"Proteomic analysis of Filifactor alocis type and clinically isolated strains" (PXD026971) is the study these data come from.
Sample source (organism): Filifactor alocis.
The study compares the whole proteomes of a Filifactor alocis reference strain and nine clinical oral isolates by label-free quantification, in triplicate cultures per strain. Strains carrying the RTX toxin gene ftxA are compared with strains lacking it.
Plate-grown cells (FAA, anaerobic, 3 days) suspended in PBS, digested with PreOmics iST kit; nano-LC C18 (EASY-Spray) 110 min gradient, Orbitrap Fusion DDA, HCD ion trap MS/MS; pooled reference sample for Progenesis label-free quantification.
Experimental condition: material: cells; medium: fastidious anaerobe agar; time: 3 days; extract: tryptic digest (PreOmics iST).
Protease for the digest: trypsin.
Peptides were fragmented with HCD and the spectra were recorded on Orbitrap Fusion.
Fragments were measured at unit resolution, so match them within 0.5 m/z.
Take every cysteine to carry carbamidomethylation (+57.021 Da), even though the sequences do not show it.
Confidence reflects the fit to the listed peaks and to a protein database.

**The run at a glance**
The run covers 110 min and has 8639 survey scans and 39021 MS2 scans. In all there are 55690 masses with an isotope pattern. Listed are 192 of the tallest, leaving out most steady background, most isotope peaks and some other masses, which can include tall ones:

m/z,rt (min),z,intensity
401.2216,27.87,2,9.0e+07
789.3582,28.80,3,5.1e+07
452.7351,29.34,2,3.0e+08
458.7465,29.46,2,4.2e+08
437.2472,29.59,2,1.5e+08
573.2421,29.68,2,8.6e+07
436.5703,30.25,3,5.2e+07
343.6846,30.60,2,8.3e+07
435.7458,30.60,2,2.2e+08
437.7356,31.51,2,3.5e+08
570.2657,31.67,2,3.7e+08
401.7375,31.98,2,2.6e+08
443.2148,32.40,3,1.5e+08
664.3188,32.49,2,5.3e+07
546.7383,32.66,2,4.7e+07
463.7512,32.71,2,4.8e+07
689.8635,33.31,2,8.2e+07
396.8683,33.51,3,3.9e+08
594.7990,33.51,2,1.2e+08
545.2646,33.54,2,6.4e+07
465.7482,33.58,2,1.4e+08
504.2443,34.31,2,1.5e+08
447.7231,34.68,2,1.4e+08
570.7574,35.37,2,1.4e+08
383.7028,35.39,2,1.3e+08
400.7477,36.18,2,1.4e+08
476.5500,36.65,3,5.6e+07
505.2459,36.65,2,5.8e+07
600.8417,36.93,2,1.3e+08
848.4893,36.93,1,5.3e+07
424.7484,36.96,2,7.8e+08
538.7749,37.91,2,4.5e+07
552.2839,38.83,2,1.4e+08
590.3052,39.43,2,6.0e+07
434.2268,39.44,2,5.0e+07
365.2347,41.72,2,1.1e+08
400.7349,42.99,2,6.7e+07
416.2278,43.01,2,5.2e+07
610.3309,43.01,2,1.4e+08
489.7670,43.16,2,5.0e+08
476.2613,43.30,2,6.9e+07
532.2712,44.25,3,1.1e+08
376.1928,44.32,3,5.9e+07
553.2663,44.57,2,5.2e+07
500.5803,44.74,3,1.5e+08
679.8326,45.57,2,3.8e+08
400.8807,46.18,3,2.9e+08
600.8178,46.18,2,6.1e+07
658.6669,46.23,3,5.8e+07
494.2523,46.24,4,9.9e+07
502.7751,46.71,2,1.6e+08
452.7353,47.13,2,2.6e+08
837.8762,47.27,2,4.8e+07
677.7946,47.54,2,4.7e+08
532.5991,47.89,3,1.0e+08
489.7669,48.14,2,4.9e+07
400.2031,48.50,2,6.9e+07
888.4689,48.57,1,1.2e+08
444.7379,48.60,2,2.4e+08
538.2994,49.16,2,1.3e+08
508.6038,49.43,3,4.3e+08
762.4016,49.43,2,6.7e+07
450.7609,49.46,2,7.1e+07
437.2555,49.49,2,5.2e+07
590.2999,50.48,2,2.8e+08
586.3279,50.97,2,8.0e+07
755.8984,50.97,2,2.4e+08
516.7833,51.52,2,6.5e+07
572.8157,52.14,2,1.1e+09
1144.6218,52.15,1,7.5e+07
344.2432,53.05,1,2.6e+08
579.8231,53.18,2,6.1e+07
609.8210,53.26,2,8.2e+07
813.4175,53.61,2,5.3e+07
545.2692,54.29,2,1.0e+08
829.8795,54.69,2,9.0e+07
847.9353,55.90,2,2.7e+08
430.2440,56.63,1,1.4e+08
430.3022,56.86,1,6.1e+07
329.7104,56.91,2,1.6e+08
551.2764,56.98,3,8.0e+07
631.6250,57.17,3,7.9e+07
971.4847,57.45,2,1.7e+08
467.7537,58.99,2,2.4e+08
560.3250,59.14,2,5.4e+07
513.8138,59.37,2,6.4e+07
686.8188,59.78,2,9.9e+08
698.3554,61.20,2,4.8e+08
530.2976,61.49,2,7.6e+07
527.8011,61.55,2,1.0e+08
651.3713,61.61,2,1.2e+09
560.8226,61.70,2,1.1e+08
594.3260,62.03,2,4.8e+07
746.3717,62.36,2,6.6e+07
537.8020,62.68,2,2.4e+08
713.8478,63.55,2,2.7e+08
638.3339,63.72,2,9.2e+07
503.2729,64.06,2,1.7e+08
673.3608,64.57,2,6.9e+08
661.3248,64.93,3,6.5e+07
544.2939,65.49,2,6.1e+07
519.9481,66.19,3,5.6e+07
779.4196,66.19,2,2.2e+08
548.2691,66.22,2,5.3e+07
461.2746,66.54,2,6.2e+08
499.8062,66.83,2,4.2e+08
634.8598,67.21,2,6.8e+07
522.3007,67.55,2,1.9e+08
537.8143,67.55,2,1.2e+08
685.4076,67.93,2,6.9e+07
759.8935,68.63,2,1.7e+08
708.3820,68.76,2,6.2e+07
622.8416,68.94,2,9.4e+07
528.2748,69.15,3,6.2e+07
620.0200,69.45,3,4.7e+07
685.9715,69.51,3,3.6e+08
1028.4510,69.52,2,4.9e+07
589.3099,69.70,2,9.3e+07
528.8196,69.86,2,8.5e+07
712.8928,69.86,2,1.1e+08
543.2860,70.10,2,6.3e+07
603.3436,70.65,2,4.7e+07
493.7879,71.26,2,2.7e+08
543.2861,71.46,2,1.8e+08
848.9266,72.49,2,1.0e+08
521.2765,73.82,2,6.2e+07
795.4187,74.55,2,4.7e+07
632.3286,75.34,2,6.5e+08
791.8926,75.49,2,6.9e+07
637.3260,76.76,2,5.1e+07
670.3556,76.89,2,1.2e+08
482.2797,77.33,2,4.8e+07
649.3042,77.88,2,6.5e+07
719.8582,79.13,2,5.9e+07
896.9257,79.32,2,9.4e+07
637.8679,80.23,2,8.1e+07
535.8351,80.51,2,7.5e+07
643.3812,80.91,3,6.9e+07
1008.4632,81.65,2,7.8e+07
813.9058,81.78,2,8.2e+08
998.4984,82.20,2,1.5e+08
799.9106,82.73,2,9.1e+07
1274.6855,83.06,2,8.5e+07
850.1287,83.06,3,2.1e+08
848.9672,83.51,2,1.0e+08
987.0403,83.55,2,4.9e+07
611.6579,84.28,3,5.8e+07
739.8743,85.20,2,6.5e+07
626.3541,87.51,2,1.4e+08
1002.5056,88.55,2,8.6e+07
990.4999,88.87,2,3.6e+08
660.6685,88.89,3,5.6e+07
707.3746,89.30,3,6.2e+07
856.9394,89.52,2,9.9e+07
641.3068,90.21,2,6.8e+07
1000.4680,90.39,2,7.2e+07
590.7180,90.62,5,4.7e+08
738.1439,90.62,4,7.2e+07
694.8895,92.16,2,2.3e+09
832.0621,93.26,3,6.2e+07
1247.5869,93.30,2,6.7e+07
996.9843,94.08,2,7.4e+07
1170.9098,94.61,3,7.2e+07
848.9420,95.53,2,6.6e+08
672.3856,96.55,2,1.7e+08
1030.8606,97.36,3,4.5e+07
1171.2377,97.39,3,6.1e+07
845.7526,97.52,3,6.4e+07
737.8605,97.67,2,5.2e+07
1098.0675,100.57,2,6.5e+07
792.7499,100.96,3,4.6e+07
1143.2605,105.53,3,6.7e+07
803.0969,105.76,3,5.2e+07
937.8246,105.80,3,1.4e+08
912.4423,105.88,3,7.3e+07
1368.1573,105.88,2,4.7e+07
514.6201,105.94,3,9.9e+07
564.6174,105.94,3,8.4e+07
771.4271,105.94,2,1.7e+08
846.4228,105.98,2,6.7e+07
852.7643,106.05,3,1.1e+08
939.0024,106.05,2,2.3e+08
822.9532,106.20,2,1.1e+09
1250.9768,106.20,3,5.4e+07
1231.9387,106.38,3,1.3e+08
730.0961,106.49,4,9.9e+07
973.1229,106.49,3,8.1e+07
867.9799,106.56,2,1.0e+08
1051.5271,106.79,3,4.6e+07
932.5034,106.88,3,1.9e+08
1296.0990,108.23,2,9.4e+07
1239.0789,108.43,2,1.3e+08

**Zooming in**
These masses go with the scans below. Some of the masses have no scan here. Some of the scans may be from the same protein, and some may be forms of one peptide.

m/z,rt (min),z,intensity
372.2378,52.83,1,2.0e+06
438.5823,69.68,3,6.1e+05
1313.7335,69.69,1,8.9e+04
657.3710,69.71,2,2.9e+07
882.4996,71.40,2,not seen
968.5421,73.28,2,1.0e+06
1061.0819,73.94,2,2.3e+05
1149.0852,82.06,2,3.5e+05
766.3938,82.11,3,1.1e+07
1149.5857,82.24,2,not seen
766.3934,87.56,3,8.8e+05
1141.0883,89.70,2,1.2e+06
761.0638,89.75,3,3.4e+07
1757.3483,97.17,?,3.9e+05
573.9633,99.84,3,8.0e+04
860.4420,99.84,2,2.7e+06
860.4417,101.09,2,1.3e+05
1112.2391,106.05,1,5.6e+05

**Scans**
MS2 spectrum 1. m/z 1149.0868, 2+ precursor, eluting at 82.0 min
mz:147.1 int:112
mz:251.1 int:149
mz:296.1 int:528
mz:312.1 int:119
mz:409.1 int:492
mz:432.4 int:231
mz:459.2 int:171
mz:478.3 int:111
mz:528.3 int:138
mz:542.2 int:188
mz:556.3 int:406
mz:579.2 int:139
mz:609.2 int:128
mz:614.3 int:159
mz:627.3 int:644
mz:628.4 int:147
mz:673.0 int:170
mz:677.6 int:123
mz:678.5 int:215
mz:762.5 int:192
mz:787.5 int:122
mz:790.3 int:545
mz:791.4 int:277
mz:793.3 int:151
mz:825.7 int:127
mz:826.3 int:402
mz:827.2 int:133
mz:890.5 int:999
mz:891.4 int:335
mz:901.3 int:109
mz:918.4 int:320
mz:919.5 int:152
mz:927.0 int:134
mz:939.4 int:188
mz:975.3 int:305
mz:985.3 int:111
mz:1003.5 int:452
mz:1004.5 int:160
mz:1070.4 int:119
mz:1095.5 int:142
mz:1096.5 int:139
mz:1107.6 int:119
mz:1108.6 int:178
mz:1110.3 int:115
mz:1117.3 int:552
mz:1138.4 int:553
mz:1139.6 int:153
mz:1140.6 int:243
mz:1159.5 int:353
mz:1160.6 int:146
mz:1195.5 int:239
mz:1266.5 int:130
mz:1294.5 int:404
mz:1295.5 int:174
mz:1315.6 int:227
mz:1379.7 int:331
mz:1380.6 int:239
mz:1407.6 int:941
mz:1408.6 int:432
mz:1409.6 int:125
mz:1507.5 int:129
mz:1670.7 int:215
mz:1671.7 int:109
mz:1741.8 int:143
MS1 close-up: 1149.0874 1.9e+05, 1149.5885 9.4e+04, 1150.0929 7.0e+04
Putative peptide: TGHLFAYQGYGVIPDVM[+15.9949]TLAK, probability 99%
Source protein: Acetylornithine aminotransferase (argD, D6GTY0)
Labelled peaks:
  147.1 y1
  296.1 b3
  409.1 b4
  432.4 y4
  556.3 b5
  579.2 y5
  609.2 b6-H2O
  627.3 b6
  628.4 b6 isotope
  678.5 y6
  790.3 b7
  791.4 b7 isotope
  793.3 y7
  890.5 y8
  891.4 y8 isotope
  901.3 b8-NH3
  918.4 b8
  919.5 b8 isotope
  975.3 b9
  1003.5 y9
  1004.5 y9 isotope
  1070.4 y19 2+
  1138.4 b10
  1139.6 b10 isotope
  1159.5 y11
  1160.6 y11 isotope
  1195.5 b11
  1266.5 a12
  1294.5 b12
  1295.5 b12 isotope
  1379.7 y13
  1380.6 y13 isotope
  1407.6 b13
  1408.6 b13 isotope
  1670.7 y15
  1671.7 y15 isotope
  1741.8 y16

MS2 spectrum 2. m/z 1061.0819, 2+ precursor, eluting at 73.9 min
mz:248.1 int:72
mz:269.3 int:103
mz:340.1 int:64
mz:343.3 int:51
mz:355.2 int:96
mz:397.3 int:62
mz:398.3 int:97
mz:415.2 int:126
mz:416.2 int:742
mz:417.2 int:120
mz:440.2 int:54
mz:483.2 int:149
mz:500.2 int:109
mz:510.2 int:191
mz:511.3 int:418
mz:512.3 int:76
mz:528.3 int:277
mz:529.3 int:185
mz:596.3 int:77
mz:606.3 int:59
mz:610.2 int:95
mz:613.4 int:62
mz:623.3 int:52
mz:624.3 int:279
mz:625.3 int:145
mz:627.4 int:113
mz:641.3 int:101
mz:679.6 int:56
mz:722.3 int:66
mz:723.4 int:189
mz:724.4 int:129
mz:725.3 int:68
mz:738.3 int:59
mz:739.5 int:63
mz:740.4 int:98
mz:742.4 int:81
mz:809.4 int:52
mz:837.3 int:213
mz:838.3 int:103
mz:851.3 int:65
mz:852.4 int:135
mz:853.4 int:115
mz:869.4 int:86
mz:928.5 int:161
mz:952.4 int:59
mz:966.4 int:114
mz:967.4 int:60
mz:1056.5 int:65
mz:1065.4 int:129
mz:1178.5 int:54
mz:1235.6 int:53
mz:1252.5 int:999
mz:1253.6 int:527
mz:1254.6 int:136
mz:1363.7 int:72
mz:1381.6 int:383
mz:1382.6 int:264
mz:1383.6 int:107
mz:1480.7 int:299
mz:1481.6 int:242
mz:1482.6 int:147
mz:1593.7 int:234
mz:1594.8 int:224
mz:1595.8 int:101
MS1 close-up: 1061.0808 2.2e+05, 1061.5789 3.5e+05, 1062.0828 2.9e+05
Putative peptide: ANTAGIIVEPVQGEGGVIPATK, probability 99%
Source protein: Acetylornithine aminotransferase (argD, D6GTY0)
Labelled peaks:
  248.1 y2
  269.3 b3-H2O
  340.1 b4-H2O
  397.3 b5-H2O
  398.3 y4-H2O or b5-NH3
  415.2 b5
  416.2 y4
  417.2 y4 isotope
  500.2 a6
  510.2 b6-H2O
  511.3 b6-NH3 or y5-H2O
  528.3 b6
  613.4 a7
  623.3 b7-H2O
  624.3 b7-NH3
  625.3 b7-NH3 isotope
  641.3 b7
  722.3 b8-H2O
  723.4 b8-NH3
  740.4 b8
  742.4 y8
  851.3 b9-H2O
  852.4 b9-NH3
  869.4 b9
  928.5 y10
  966.4 b10
  967.4 b10 isotope
  1056.5 y11
  1065.4 b11
  1235.6 y13-NH3
  1252.5 y13
  1253.6 y13 isotope
  1363.7 y14-H2O
  1381.6 y14
  1382.6 y14 isotope
  1480.7 y15
  1481.6 y15 isotope
  1593.7 y16
  1594.8 y16 isotope

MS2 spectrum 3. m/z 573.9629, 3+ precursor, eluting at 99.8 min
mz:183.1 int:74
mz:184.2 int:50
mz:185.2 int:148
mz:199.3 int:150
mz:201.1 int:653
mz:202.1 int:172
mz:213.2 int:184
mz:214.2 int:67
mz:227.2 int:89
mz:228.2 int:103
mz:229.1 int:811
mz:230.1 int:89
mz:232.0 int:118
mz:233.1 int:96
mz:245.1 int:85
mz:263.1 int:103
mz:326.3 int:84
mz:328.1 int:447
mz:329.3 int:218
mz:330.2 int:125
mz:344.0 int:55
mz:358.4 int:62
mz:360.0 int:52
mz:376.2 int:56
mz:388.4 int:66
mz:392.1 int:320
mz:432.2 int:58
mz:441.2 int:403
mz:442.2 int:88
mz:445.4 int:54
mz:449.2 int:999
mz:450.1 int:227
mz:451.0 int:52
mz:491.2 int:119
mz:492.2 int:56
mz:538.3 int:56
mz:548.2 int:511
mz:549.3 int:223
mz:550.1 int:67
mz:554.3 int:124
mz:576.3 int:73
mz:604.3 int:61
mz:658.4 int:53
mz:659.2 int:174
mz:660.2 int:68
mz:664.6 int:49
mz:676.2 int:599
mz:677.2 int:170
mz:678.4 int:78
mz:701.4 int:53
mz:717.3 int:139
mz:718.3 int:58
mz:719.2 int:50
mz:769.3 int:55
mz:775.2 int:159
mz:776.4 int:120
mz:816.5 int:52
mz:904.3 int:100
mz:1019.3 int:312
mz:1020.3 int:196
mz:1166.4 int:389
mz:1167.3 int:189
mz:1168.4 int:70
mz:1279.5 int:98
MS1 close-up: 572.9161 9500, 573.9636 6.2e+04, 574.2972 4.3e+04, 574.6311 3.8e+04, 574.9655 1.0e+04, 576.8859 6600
Putative peptide: DIVLIFDEVQVGCGR, probability 99%
Source protein: Acetylornithine aminotransferase (argD, D6GTY0)
Labelled peaks:
  201.1 a2
  229.1 b2
  232.0 y2
  328.1 b3
  388.4 y7 2+
  392.1 y3
  441.2 b4
  442.2 b4 isotope
  449.2 y4
  450.1 y4 isotope
  548.2 y5
  549.3 y5 isotope
  554.3 b5
  659.2 y6-NH3
  660.2 y6-NH3 isotope
  676.2 y6
  677.2 y6 isotope
  701.4 b6
  775.2 y7
  816.5 b7
  904.3 y8
  1019.3 y9
  1020.3 y9 isotope
  1166.4 y10
  1167.3 y10 isotope
  1279.5 y11

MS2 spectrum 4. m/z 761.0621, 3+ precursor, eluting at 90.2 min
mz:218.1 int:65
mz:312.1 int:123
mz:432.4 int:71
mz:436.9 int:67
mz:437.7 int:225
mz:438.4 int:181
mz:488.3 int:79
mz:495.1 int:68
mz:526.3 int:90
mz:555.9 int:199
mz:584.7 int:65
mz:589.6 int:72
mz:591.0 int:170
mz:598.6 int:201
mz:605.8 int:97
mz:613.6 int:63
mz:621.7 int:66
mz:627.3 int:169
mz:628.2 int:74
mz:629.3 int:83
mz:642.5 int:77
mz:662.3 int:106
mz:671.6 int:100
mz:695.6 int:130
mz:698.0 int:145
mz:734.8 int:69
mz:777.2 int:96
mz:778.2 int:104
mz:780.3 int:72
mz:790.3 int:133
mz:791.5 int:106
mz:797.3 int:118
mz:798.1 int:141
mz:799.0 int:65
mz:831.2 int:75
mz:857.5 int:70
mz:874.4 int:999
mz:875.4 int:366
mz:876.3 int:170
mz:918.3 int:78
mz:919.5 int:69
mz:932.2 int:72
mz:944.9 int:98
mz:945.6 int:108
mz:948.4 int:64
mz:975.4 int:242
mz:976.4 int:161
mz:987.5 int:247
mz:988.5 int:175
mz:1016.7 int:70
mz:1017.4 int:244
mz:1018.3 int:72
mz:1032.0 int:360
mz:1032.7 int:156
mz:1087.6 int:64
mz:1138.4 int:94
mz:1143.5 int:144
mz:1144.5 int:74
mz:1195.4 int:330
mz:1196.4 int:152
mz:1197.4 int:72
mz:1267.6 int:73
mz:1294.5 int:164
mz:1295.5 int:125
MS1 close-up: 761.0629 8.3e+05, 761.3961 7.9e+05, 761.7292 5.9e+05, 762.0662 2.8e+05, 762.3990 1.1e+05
Relative to scan 1, this peptide measures about 15.99 Da lighter. Recurring here: scan 1's b6, b7, b8, b9, b10, b11 and b12. Moved by the same mass: scan 1's y6 to 662.3, y7 to 777.2, y8 to 874.4, y9 to 987.5, y11 to 1143.5.
Putative peptide: TGHLFAYQGYGVIPDVMTLAK, probability 99%
Source protein: Acetylornithine aminotransferase (argD, D6GTY0)
Labelled peaks:
  218.1 y2
  437.7 y8 2+
  488.3 b9 2+
  598.6 b11 2+
  627.3 b6
  628.2 b6 isotope
  662.3 y6
  777.2 y7
  790.3 b7
  874.4 y8
  875.4 y8 isotope
  918.3 b8
  975.4 b9
  976.4 b9 isotope
  987.5 y9
  988.5 y9 isotope
  1032.0 b19 2+
  1138.4 b10
  1143.5 y11
  1144.5 y11 isotope
  1195.4 b11
  1196.4 b11 isotope
  1294.5 b12
  1295.5 b12 isotope

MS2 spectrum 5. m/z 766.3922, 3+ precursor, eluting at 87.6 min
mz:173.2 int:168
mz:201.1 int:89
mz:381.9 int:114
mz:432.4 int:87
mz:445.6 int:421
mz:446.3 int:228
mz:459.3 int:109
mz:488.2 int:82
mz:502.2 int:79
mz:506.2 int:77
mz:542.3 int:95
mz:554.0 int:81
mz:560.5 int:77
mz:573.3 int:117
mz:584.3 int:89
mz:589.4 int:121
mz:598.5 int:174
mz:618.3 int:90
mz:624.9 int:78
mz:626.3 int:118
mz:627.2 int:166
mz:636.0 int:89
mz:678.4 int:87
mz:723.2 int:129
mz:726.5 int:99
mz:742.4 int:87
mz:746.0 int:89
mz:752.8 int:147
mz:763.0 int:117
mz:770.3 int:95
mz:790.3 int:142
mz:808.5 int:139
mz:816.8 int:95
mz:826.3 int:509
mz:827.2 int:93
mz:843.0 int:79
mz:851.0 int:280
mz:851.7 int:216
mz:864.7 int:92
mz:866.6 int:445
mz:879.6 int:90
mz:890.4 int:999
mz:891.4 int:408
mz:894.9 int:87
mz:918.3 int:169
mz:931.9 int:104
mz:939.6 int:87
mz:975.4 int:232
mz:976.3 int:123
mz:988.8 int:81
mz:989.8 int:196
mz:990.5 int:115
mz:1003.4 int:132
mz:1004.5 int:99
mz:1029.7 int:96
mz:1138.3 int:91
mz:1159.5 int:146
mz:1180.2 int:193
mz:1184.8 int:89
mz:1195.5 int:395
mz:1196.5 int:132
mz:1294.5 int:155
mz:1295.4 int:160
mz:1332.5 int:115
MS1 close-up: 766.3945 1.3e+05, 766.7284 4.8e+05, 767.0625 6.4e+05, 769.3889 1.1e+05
Same neutral mass as scan 1, at another charge, but 6 min later. The peaks in common include that scan's b9, b10, b11, b12, y6, y8, y9 and y11.
Putative peptide: TGHLFAYQGYGVIPDVM[+15.9949]TLAK, probability 99%
Source protein: Acetylornithine aminotransferase (argD, D6GTY0)
Labelled peaks:
  445.6 y8 2+
  488.2 b9 2+
  502.2 y9 2+
  560.5 b10-H2O 2+
  589.4 b11-H2O 2+
  598.5 b11 2+
  627.2 b6
  678.4 y6
  752.8 b14 2+
  790.3 b7
  851.0 b16-H2O 2+
  890.4 y8
  891.4 y8 isotope
  918.3 b8
  975.4 b9
  976.3 b9 isotope
  1003.4 y9
  1004.5 y9 isotope
  1138.3 b10
  1159.5 y11
  1195.5 b11
  1196.5 b11 isotope
  1294.5 b12

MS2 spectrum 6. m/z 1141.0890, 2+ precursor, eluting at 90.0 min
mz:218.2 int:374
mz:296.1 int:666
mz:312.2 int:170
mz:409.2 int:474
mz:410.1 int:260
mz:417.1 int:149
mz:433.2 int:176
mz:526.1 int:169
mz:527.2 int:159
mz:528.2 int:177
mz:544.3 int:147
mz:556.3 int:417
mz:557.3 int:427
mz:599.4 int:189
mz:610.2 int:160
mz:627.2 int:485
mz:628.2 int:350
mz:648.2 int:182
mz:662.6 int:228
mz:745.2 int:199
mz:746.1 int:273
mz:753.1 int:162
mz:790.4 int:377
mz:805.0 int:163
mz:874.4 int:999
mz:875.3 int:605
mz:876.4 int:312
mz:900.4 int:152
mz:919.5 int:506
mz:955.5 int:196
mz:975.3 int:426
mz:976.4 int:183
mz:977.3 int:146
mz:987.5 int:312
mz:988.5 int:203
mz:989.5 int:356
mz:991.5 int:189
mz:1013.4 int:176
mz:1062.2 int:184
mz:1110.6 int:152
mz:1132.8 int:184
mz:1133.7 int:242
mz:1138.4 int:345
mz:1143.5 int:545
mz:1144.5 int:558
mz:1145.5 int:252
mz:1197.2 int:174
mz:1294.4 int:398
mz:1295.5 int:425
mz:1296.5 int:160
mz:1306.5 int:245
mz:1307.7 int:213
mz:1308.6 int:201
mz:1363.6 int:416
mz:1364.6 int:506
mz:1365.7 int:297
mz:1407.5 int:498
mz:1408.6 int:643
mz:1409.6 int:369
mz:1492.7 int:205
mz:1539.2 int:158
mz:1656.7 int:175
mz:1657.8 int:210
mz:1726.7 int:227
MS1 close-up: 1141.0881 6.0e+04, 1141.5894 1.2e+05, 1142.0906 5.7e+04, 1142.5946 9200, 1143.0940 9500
Same neutral mass as scan 4, at another charge and at about the same time. The peaks in common include scan 4's b7, b9, b10, b12, y2, y8, y9 and y11.
Putative peptide: TGHLFAYQGYGVIPDVMTLAK, probability 99%
Source protein: Acetylornithine aminotransferase (argD, D6GTY0)
Labelled peaks:
  218.2 y2
  296.1 b3
  409.2 b4
  528.2 a5
  556.3 b5
  627.2 b6
  790.4 b7
  874.4 y8
  875.3 y8 isotope
  900.4 b8-H2O
  975.3 b9
  976.4 b9 isotope
  987.5 y9
  988.5 y9 isotope
  1062.2 y19 2+
  1138.4 b10
  1143.5 y11
  1294.4 b12
  1306.5 y12
  1307.7 y12 isotope
  1363.6 y13
  1407.5 b13

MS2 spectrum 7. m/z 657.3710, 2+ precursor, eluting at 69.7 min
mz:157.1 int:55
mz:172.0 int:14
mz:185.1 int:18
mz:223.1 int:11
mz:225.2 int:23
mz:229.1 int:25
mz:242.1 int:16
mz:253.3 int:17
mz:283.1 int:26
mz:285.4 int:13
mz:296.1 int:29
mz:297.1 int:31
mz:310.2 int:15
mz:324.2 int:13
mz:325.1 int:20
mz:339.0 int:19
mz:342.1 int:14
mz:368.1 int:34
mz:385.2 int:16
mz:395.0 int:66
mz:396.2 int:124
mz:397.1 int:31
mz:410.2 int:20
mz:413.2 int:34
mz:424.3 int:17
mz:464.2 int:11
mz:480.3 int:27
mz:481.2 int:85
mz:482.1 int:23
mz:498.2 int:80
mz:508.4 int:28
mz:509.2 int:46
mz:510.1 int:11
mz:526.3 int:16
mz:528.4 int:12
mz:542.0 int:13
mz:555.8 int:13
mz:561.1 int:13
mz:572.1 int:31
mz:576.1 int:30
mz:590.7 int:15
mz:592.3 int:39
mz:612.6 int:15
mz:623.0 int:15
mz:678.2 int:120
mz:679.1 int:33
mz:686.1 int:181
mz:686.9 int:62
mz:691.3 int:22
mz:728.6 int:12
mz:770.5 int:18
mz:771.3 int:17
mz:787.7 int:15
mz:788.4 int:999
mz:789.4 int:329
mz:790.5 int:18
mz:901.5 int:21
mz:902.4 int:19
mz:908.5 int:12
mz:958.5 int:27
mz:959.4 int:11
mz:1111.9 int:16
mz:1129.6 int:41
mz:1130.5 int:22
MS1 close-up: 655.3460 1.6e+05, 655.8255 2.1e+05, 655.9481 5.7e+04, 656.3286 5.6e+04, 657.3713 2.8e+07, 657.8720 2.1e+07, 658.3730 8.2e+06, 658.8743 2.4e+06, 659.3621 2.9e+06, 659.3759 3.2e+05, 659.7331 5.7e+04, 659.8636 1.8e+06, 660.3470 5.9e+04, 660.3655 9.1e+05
Putative peptide: ALGNGIPVGAFAAR, probability 99%
Source protein: Acetylornithine aminotransferase (argD, D6GTY0)
Labelled peaks:
  229.1 y2-NH3
  396.2 b5-NH3
  397.1 b5-NH3 isotope
  413.2 b5
  498.2 a6
  508.4 b6-H2O
  509.2 b6-NH3
  510.1 b6-NH3 isotope
  592.3 y6
  691.3 y7
  788.4 y8
  789.4 y8 isotope
  901.5 y9
  958.5 y10
  959.4 y10 isotope
  1129.6 y12
  1130.5 y12 isotope

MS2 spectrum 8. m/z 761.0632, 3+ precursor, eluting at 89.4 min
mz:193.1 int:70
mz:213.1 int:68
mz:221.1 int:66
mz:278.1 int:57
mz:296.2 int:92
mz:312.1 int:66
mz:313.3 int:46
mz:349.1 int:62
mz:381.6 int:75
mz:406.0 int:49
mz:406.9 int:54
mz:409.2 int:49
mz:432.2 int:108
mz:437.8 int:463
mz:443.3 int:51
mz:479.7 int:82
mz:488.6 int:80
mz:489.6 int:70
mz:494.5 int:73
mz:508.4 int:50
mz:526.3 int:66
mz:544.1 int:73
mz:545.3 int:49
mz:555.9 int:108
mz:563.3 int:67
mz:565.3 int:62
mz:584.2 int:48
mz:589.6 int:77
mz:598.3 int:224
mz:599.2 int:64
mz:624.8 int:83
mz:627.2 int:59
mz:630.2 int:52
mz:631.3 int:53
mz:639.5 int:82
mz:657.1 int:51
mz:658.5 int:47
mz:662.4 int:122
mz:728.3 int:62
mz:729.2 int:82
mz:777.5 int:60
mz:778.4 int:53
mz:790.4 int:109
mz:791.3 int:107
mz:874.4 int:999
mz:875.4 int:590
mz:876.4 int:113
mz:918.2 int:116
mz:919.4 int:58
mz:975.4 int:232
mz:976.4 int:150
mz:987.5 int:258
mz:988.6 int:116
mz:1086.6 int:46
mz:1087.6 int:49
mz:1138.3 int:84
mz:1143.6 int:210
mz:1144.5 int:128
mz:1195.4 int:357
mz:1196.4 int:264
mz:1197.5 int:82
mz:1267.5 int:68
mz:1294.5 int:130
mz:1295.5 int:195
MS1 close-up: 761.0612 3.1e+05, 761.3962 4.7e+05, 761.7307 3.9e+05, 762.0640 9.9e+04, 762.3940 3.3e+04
Same precursor as scan 4. Shared peaks include that scan's b11 2+, b12, y6, y7, y8, y8 2+, y9 and y11.
Putative peptide: TGHLFAYQGYGVIPDVMTLAK, probability 99%
Source protein: Acetylornithine aminotransferase (argD, D6GTY0)
Labelled peaks:
  278.1 b3-H2O
  296.2 b3
  409.2 b4
  432.2 y4
  437.8 y8 2+
  488.6 b9 2+
  598.3 b11 2+
  627.2 b6
  662.4 y6
  777.5 y7
  790.4 b7
  874.4 y8
  875.4 y8 isotope
  918.2 b8
  919.4 b8 isotope
  975.4 b9
  976.4 b9 isotope
  987.5 y9
  988.6 y9 isotope
  1086.6 y10
  1138.3 b10
  1143.6 y11
  1144.5 y11 isotope
  1195.4 b11
  1196.4 b11 isotope
  1294.5 b12

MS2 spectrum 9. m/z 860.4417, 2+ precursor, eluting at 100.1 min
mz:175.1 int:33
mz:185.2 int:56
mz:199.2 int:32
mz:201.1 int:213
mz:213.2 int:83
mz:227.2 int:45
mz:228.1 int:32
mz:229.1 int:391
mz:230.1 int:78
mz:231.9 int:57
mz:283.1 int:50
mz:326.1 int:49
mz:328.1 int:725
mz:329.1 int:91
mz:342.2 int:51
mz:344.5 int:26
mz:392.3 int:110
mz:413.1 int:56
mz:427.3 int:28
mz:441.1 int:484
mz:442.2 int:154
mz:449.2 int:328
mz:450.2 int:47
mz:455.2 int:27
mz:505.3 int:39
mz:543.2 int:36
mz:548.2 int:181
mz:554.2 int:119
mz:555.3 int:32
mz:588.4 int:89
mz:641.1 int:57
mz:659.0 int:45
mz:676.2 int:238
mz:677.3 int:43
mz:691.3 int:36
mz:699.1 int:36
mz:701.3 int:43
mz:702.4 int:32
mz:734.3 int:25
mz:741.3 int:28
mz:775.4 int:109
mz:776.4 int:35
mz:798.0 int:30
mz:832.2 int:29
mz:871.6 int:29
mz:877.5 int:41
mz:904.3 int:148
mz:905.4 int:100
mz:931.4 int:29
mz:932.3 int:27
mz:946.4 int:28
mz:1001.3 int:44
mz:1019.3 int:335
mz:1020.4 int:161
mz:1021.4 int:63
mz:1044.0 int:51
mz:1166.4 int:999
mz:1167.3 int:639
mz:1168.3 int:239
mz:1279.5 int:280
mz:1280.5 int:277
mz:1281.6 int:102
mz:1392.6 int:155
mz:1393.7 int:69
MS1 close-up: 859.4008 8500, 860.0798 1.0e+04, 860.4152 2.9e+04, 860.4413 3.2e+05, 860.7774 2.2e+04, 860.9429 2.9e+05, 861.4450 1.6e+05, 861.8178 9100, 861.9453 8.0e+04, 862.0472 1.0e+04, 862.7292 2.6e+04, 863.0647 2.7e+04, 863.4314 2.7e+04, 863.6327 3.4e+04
The same neutral mass as scan 3, in a different charge state and at about the same time. The peaks in common include scan 3's y4, y5, y6, y7, y8, y9, y10 and y11.
Putative peptide: DIVLIFDEVQVGCGR, probability 99%
Source protein: Acetylornithine aminotransferase (argD, D6GTY0)
Labelled peaks:
  175.1 y1
  201.1 a2
  229.1 b2
  231.9 y2
  328.1 b3
  392.3 y3
  413.1 a4
  441.1 b4
  442.2 b4 isotope
  449.2 y4
  450.2 y4 isotope
  548.2 y5
  554.2 b5
  555.3 b5 isotope
  676.2 y6
  677.3 y6 isotope
  701.3 b6
  775.4 y7
  776.4 y7 isotope
  904.3 y8
  905.4 y8 isotope
  1001.3 y9-H2O
  1019.3 y9
  1020.4 y9 isotope
  1166.4 y10
  1167.3 y10 isotope
  1279.5 y11
  1280.5 y11 isotope
  1392.6 y12
  1393.7 y12 isotope

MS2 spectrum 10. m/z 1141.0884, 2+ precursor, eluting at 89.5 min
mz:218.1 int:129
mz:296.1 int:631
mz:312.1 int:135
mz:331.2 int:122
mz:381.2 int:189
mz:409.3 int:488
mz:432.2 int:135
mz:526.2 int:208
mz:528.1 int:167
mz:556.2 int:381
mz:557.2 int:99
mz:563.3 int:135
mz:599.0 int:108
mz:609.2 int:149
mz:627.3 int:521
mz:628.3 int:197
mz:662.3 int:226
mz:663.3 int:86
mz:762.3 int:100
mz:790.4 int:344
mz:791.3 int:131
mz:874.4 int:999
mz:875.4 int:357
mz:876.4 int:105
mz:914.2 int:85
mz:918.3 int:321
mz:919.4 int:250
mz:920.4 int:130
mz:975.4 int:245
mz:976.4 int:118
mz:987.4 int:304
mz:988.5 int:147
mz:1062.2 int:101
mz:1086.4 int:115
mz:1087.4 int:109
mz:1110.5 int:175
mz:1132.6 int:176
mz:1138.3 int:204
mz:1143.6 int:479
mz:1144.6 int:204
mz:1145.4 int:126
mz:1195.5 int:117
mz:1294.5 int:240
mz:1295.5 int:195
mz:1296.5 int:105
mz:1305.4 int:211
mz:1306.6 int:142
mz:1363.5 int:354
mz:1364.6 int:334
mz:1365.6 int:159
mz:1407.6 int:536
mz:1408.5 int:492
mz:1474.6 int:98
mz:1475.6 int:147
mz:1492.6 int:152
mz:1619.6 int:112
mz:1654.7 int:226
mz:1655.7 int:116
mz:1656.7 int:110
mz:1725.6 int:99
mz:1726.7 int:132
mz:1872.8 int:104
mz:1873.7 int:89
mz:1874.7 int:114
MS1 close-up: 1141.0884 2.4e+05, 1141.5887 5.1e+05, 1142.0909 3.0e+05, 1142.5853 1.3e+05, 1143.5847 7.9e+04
The same precursor as scan 6. Shared peaks include scan 6's b12, b13, y2, y8, y9, y11, y13 and y19 2+.
Putative peptide: TGHLFAYQGYGVIPDVMTLAK, probability 99%
Source protein: Acetylornithine aminotransferase (argD, D6GTY0)
Labelled peaks:
  218.1 y2
  296.1 b3
  331.2 y3
  381.2 a4
  409.3 b4
  432.2 y4
  528.1 a5
  556.2 b5
  557.2 b5 isotope
  563.3 y5
  609.2 b6-H2O
  627.3 b6
  628.3 b6 isotope
  662.3 y6
  663.3 y6 isotope
  762.3 a7
  790.4 b7
  791.3 b7 isotope
  874.4 y8
  875.4 y8 isotope
  918.3 b8
  975.4 b9
  976.4 b9 isotope
  987.4 y9
  988.5 y9 isotope
  1062.2 y19 2+
  1086.4 y10
  1110.5 a10
  1138.3 b10
  1143.6 y11
  1144.6 y11 isotope
  1195.5 b11
  1294.5 b12
  1295.5 b12 isotope
  1363.5 y13
  1364.6 y13 isotope
  1407.6 b13
  1408.5 b13 isotope
  1474.6 y14-NH3
  1619.6 b15
  1654.7 y15
  1655.7 y15 isotope
  1725.6 y16
  1726.7 y16 isotope
  1872.8 y17
  1873.7 y17 isotope

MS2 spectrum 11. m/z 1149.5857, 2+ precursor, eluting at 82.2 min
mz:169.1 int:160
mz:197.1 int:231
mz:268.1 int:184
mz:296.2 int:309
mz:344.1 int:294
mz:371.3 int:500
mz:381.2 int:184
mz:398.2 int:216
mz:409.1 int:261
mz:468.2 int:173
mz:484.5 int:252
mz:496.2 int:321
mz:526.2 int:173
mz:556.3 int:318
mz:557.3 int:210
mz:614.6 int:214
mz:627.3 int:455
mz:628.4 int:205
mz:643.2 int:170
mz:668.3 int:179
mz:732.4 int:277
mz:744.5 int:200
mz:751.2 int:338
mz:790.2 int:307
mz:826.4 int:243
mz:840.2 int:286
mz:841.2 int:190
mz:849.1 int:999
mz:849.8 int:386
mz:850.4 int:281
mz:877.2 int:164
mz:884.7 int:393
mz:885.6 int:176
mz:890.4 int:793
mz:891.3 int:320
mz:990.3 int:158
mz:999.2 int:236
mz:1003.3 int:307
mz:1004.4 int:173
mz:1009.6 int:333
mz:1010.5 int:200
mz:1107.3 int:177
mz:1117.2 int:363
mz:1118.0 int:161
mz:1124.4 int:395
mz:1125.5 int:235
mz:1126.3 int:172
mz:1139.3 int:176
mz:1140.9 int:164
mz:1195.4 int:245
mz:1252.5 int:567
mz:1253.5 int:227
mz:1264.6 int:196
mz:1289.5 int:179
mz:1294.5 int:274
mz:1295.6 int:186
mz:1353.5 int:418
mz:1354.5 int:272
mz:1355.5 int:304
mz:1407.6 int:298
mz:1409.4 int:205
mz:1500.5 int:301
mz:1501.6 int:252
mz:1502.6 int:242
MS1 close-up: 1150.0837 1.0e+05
Putative peptide: TGHLFAYQGYGVIPDVM[+15.9949]TLAK at M+1, probability 45%
Source protein: Acetylornithine aminotransferase (argD, D6GTY0), if the peptide is right
Labelled peaks:
  268.1 a3
  296.2 b3
  381.2 a4
  409.1 b4
  556.3 b5
  627.3 b6
  628.4 b6 isotope
  790.2 b7
  890.4 y8
  891.3 y8 isotope
  1003.3 y9
  1004.4 y9 isotope
  1195.4 b11
  1294.5 b12
  1295.6 b12 isotope
  1407.6 b13

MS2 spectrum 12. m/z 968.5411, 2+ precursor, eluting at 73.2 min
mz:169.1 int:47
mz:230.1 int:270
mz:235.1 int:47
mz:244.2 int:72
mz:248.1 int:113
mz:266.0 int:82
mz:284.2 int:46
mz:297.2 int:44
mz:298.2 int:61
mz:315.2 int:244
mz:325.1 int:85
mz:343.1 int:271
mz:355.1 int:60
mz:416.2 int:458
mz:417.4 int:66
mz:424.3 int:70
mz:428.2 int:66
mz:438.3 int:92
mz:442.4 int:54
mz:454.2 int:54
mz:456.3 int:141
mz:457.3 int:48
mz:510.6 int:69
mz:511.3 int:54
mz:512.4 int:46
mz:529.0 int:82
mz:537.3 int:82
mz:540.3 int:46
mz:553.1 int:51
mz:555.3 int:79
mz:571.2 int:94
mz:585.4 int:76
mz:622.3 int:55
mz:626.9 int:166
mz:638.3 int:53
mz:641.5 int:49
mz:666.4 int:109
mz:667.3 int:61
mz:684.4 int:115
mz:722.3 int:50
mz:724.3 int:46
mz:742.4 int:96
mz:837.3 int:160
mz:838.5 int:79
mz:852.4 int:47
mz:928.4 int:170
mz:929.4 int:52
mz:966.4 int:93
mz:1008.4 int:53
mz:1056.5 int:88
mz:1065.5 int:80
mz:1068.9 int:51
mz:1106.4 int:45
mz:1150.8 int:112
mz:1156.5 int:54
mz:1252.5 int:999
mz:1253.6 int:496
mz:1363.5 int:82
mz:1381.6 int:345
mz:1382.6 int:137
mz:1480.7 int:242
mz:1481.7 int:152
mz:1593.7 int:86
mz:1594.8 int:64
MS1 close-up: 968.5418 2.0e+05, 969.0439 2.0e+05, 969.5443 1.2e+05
Against scan 2, the neutral mass is about 185.08 Da lighter. Recurring here: scan 2's y4, y8, y10, y11, y13, y14, y15 and y16. Shifted by that mass: scan 2's b5 to 230.1 (b3 here), b6 to 343.1 (b4 here), b7 to 456.3 (b5 here), b8 to 555.3 (b6 here), b9 to 684.4 (b7 here).
Putative peptide: TAGIIVEPVQGEGGVIPATK, probability 99%
Source protein: Acetylornithine aminotransferase (argD, D6GTY0)
Labelled peaks:
  230.1 b3
  248.1 y2
  315.2 a4
  325.1 b4-H2O
  343.1 b4
  416.2 y4
  417.4 y4 isotope
  428.2 a5
  438.3 b5-H2O
  456.3 b5
  457.3 b5 isotope
  511.3 y5-H2O
  529.0 y11 2+
  537.3 b6-H2O
  555.3 b6
  626.9 y13 2+
  666.4 b7-H2O
  684.4 b7
  724.3 y8-H2O
  742.4 y8
  852.4 a9
  928.4 y10
  929.4 y10 isotope
  1008.4 b10
  1056.5 y11
  1065.5 b11
  1252.5 y13
  1253.6 y13 isotope
  1381.6 y14
  1382.6 y14 isotope
  1480.7 y15
  1481.7 y15 isotope
  1593.7 y16
  1594.8 y16 isotope

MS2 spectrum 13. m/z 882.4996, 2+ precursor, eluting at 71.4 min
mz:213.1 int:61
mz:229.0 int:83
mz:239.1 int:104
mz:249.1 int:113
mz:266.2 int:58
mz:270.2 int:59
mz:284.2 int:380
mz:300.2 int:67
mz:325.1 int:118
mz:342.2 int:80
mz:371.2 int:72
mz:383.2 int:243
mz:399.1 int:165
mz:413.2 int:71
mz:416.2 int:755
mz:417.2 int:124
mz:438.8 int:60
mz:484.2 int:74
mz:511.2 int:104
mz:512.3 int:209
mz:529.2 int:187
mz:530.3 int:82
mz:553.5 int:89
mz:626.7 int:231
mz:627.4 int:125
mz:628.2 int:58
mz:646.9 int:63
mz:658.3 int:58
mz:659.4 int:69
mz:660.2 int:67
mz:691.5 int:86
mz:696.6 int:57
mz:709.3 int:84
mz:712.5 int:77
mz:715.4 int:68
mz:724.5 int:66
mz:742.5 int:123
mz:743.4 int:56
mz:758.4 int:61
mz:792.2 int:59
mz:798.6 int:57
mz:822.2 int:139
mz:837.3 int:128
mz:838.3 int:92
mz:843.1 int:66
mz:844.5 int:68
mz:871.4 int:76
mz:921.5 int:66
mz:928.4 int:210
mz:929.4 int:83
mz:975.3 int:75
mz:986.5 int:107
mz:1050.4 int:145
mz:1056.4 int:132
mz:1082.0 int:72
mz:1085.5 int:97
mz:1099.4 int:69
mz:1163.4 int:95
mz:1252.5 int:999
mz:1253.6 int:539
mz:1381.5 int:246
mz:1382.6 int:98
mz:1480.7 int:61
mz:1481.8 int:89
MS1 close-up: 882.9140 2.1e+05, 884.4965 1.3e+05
Compared with scan 12, the neutral mass is about 172.08 Da lighter. Shared peaks include that scan's y4, y8, y10, y11, y13, y13 2+, y14 and y15. Moved by the same mass: scan 12's b5 to 284.2 (b3 here), b6 to 383.2 (b4 here), b7 to 512.3 (b5 here).
Putative peptide: GIIVEPVQGEGGVIPATK, probability 99%
Source protein: Acetylornithine aminotransferase (argD, D6GTY0)
Labelled peaks:
  266.2 b3-H2O
  284.2 b3
  383.2 b4
  399.1 y4-NH3
  416.2 y4
  417.2 y4 isotope
  484.2 a5
  511.2 y5-H2O
  512.3 b5
  529.2 y5
  530.3 y5 isotope
  626.7 y13 2+
  691.5 y14 2+
  724.5 y8-H2O
  742.5 y8
  743.4 y8 isotope
  871.4 y9
  928.4 y10
  929.4 y10 isotope
  1056.4 y11
  1252.5 y13
  1253.6 y13 isotope
  1381.5 y14
  1382.6 y14 isotope
  1480.7 y15

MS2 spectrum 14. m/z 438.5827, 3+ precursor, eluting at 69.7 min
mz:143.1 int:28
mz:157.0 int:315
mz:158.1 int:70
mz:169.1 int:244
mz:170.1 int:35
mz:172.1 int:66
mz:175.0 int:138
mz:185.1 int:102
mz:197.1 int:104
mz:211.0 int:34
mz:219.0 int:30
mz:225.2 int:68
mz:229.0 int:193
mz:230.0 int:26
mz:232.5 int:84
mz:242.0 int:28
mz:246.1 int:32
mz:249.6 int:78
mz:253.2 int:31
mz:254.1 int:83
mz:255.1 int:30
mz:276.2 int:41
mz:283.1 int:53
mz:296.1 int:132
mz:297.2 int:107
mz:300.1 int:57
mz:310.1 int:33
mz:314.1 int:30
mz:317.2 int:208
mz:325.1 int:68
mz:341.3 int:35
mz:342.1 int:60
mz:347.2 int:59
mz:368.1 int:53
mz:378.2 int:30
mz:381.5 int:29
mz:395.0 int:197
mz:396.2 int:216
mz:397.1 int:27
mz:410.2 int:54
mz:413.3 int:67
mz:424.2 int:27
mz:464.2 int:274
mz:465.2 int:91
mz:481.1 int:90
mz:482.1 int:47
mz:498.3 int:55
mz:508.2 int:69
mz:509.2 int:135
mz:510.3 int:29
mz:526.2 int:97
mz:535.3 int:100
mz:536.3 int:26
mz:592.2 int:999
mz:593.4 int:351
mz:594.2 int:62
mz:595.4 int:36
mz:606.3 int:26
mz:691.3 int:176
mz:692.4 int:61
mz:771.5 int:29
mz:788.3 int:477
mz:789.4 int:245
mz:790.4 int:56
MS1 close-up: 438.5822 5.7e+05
The same neutral mass as scan 7, in a different charge state and at about the same time. Recurring here: that scan's y6, y7 and y8.
Putative peptide: ALGNGIPVGAFAAR, probability 99%
Source protein: Acetylornithine aminotransferase (argD, D6GTY0)
Labelled peaks:
  157.0 a2 or y1-H2O
  175.0 y1
  185.1 b2
  229.0 y2-NH3
  232.5 y4 2+
  242.0 b3
  246.1 y2
  300.1 y3-NH3
  317.2 y3
  395.0 y8 2+
  396.2 b5-NH3
  397.1 b5-NH3 isotope
  464.2 y4
  465.2 y4 isotope
  509.2 b6-NH3
  510.3 b6-NH3 isotope
  526.2 b6
  535.3 y5
  536.3 y5 isotope
  592.2 y6
  593.4 y6 isotope
  691.3 y7
  692.4 y7 isotope
  788.3 y8
  789.4 y8 isotope

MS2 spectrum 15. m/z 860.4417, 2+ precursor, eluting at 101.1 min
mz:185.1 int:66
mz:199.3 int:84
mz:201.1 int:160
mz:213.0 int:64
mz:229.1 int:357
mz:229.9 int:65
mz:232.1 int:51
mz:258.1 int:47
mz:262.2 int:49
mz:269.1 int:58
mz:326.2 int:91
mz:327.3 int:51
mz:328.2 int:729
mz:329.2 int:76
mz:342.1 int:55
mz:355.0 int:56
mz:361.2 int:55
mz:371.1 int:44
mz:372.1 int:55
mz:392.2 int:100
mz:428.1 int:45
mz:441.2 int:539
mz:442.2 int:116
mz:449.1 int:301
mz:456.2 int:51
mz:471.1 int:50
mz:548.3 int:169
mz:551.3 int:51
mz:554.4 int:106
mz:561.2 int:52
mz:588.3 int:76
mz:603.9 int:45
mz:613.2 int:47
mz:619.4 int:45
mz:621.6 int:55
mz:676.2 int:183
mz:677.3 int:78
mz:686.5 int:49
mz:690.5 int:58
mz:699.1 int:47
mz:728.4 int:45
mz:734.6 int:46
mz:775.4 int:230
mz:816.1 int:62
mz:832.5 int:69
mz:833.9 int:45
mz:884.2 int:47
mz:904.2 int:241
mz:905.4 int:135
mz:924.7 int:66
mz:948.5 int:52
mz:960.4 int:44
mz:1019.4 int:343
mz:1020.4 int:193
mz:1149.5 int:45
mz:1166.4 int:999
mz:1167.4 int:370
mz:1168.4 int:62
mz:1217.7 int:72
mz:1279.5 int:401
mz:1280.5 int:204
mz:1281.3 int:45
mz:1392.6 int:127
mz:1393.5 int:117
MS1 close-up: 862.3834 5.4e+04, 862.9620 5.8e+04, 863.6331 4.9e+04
The same precursor as scan 9. The peaks in common include scan 9's y5, y6, y7, y8, y9, y10, y11 and y12.
Putative peptide: DIVLIFDEVQVGCGR, probability 99%
Source protein: Acetylornithine aminotransferase (argD, D6GTY0)
Labelled peaks:
  201.1 a2
  229.1 b2
  232.1 y2
  328.2 b3
  392.2 y3
  441.2 b4
  442.2 b4 isotope
  449.1 y4
  548.3 y5
  554.4 b5
  676.2 y6
  677.3 y6 isotope
  775.4 y7
  904.2 y8
  905.4 y8 isotope
  1019.4 y9
  1020.4 y9 isotope
  1149.5 y10-NH3
  1166.4 y10
  1167.4 y10 isotope
  1279.5 y11
  1280.5 y11 isotope
  1392.6 y12
  1393.5 y12 isotope

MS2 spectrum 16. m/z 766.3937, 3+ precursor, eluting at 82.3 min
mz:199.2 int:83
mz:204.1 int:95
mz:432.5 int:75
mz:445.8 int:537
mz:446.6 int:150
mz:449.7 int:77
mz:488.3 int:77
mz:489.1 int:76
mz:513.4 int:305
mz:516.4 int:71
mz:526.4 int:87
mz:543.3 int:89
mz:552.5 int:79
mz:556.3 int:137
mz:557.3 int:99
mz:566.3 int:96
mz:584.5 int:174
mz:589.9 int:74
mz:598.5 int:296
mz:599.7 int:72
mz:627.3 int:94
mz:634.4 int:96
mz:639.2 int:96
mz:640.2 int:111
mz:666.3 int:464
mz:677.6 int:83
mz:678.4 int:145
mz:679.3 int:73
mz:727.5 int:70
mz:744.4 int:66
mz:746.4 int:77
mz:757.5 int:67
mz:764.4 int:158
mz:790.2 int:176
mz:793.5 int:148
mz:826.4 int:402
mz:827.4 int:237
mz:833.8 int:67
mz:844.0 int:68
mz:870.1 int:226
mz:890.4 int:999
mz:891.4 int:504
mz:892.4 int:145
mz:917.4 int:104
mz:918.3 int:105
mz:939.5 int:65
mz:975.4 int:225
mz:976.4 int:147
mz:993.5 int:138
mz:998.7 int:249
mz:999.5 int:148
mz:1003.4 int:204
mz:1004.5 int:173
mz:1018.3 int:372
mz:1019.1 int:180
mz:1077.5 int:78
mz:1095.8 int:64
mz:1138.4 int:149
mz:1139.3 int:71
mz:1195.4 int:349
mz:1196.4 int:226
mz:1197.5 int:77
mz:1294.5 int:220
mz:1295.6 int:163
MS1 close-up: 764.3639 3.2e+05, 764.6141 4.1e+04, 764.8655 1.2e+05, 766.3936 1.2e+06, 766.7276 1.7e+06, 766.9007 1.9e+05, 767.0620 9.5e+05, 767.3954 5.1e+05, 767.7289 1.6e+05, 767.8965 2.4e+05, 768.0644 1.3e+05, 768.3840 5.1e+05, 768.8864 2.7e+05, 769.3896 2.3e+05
The same neutral mass as scan 1, in a different charge state and at about the same time. Shared peaks include that scan's b8, b9, b10, b11, b12, y6, y8 and y9.
Putative peptide: TGHLFAYQGYGVIPDVM[+15.9949]TLAK, probability 99%
Source protein: Acetylornithine aminotransferase (argD, D6GTY0)
Labelled peaks:
  445.8 y8 2+
  488.3 b9 2+
  556.3 b5
  598.5 b11 2+
  627.3 b6
  639.2 b12-NH3 2+ or b12-H2O 2+
  678.4 y6
  679.3 y6 isotope
  790.2 b7
  890.4 y8
  891.4 y8 isotope
  918.3 b8
  975.4 b9
  976.4 b9 isotope
  1003.4 y9
  1138.4 b10
  1139.3 b10 isotope
  1195.4 b11
  1196.4 b11 isotope
  1294.5 b12
  1295.6 b12 isotope

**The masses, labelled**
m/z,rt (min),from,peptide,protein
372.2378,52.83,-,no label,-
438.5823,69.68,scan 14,ALGNGIPVGAFAAR,argD
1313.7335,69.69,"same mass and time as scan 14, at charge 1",ALGNGIPVGAFAAR,argD
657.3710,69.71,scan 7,ALGNGIPVGAFAAR,argD
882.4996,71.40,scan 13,GIIVEPVQGEGGVIPATK,argD
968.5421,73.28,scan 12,TAGIIVEPVQGEGGVIPATK,argD
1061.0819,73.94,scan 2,ANTAGIIVEPVQGEGGVIPATK,argD
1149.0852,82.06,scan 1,TGHLFAYQGYGVIPDVM[+15.9949]TLAK,argD
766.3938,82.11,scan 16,TGHLFAYQGYGVIPDVM[+15.9949]TLAK,argD
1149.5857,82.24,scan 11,TGHLFAYQGYGVIPDVM[+15.9949]TLAK at M+1 (only a guess),"argD, if the peptide is right"
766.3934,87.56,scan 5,TGHLFAYQGYGVIPDVM[+15.9949]TLAK,argD
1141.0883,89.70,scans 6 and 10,TGHLFAYQGYGVIPDVMTLAK,argD
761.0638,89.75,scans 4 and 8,TGHLFAYQGYGVIPDVMTLAK,argD
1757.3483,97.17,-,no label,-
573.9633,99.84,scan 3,DIVLIFDEVQVGCGR,argD
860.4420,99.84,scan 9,DIVLIFDEVQVGCGR,argD
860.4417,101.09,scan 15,DIVLIFDEVQVGCGR,argD
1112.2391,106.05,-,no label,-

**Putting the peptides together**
- Scans 1, 2, 3, 4, 5, 6, 7, 8, 9, 10, 12, 13, 14, 15 and 16: 6 peptides of Acetylornithine aminotransferase (argD, D6GTY0). These scans cover residues 187-208 and 222-271 of its 404 residues. Scan 11 may belong here too.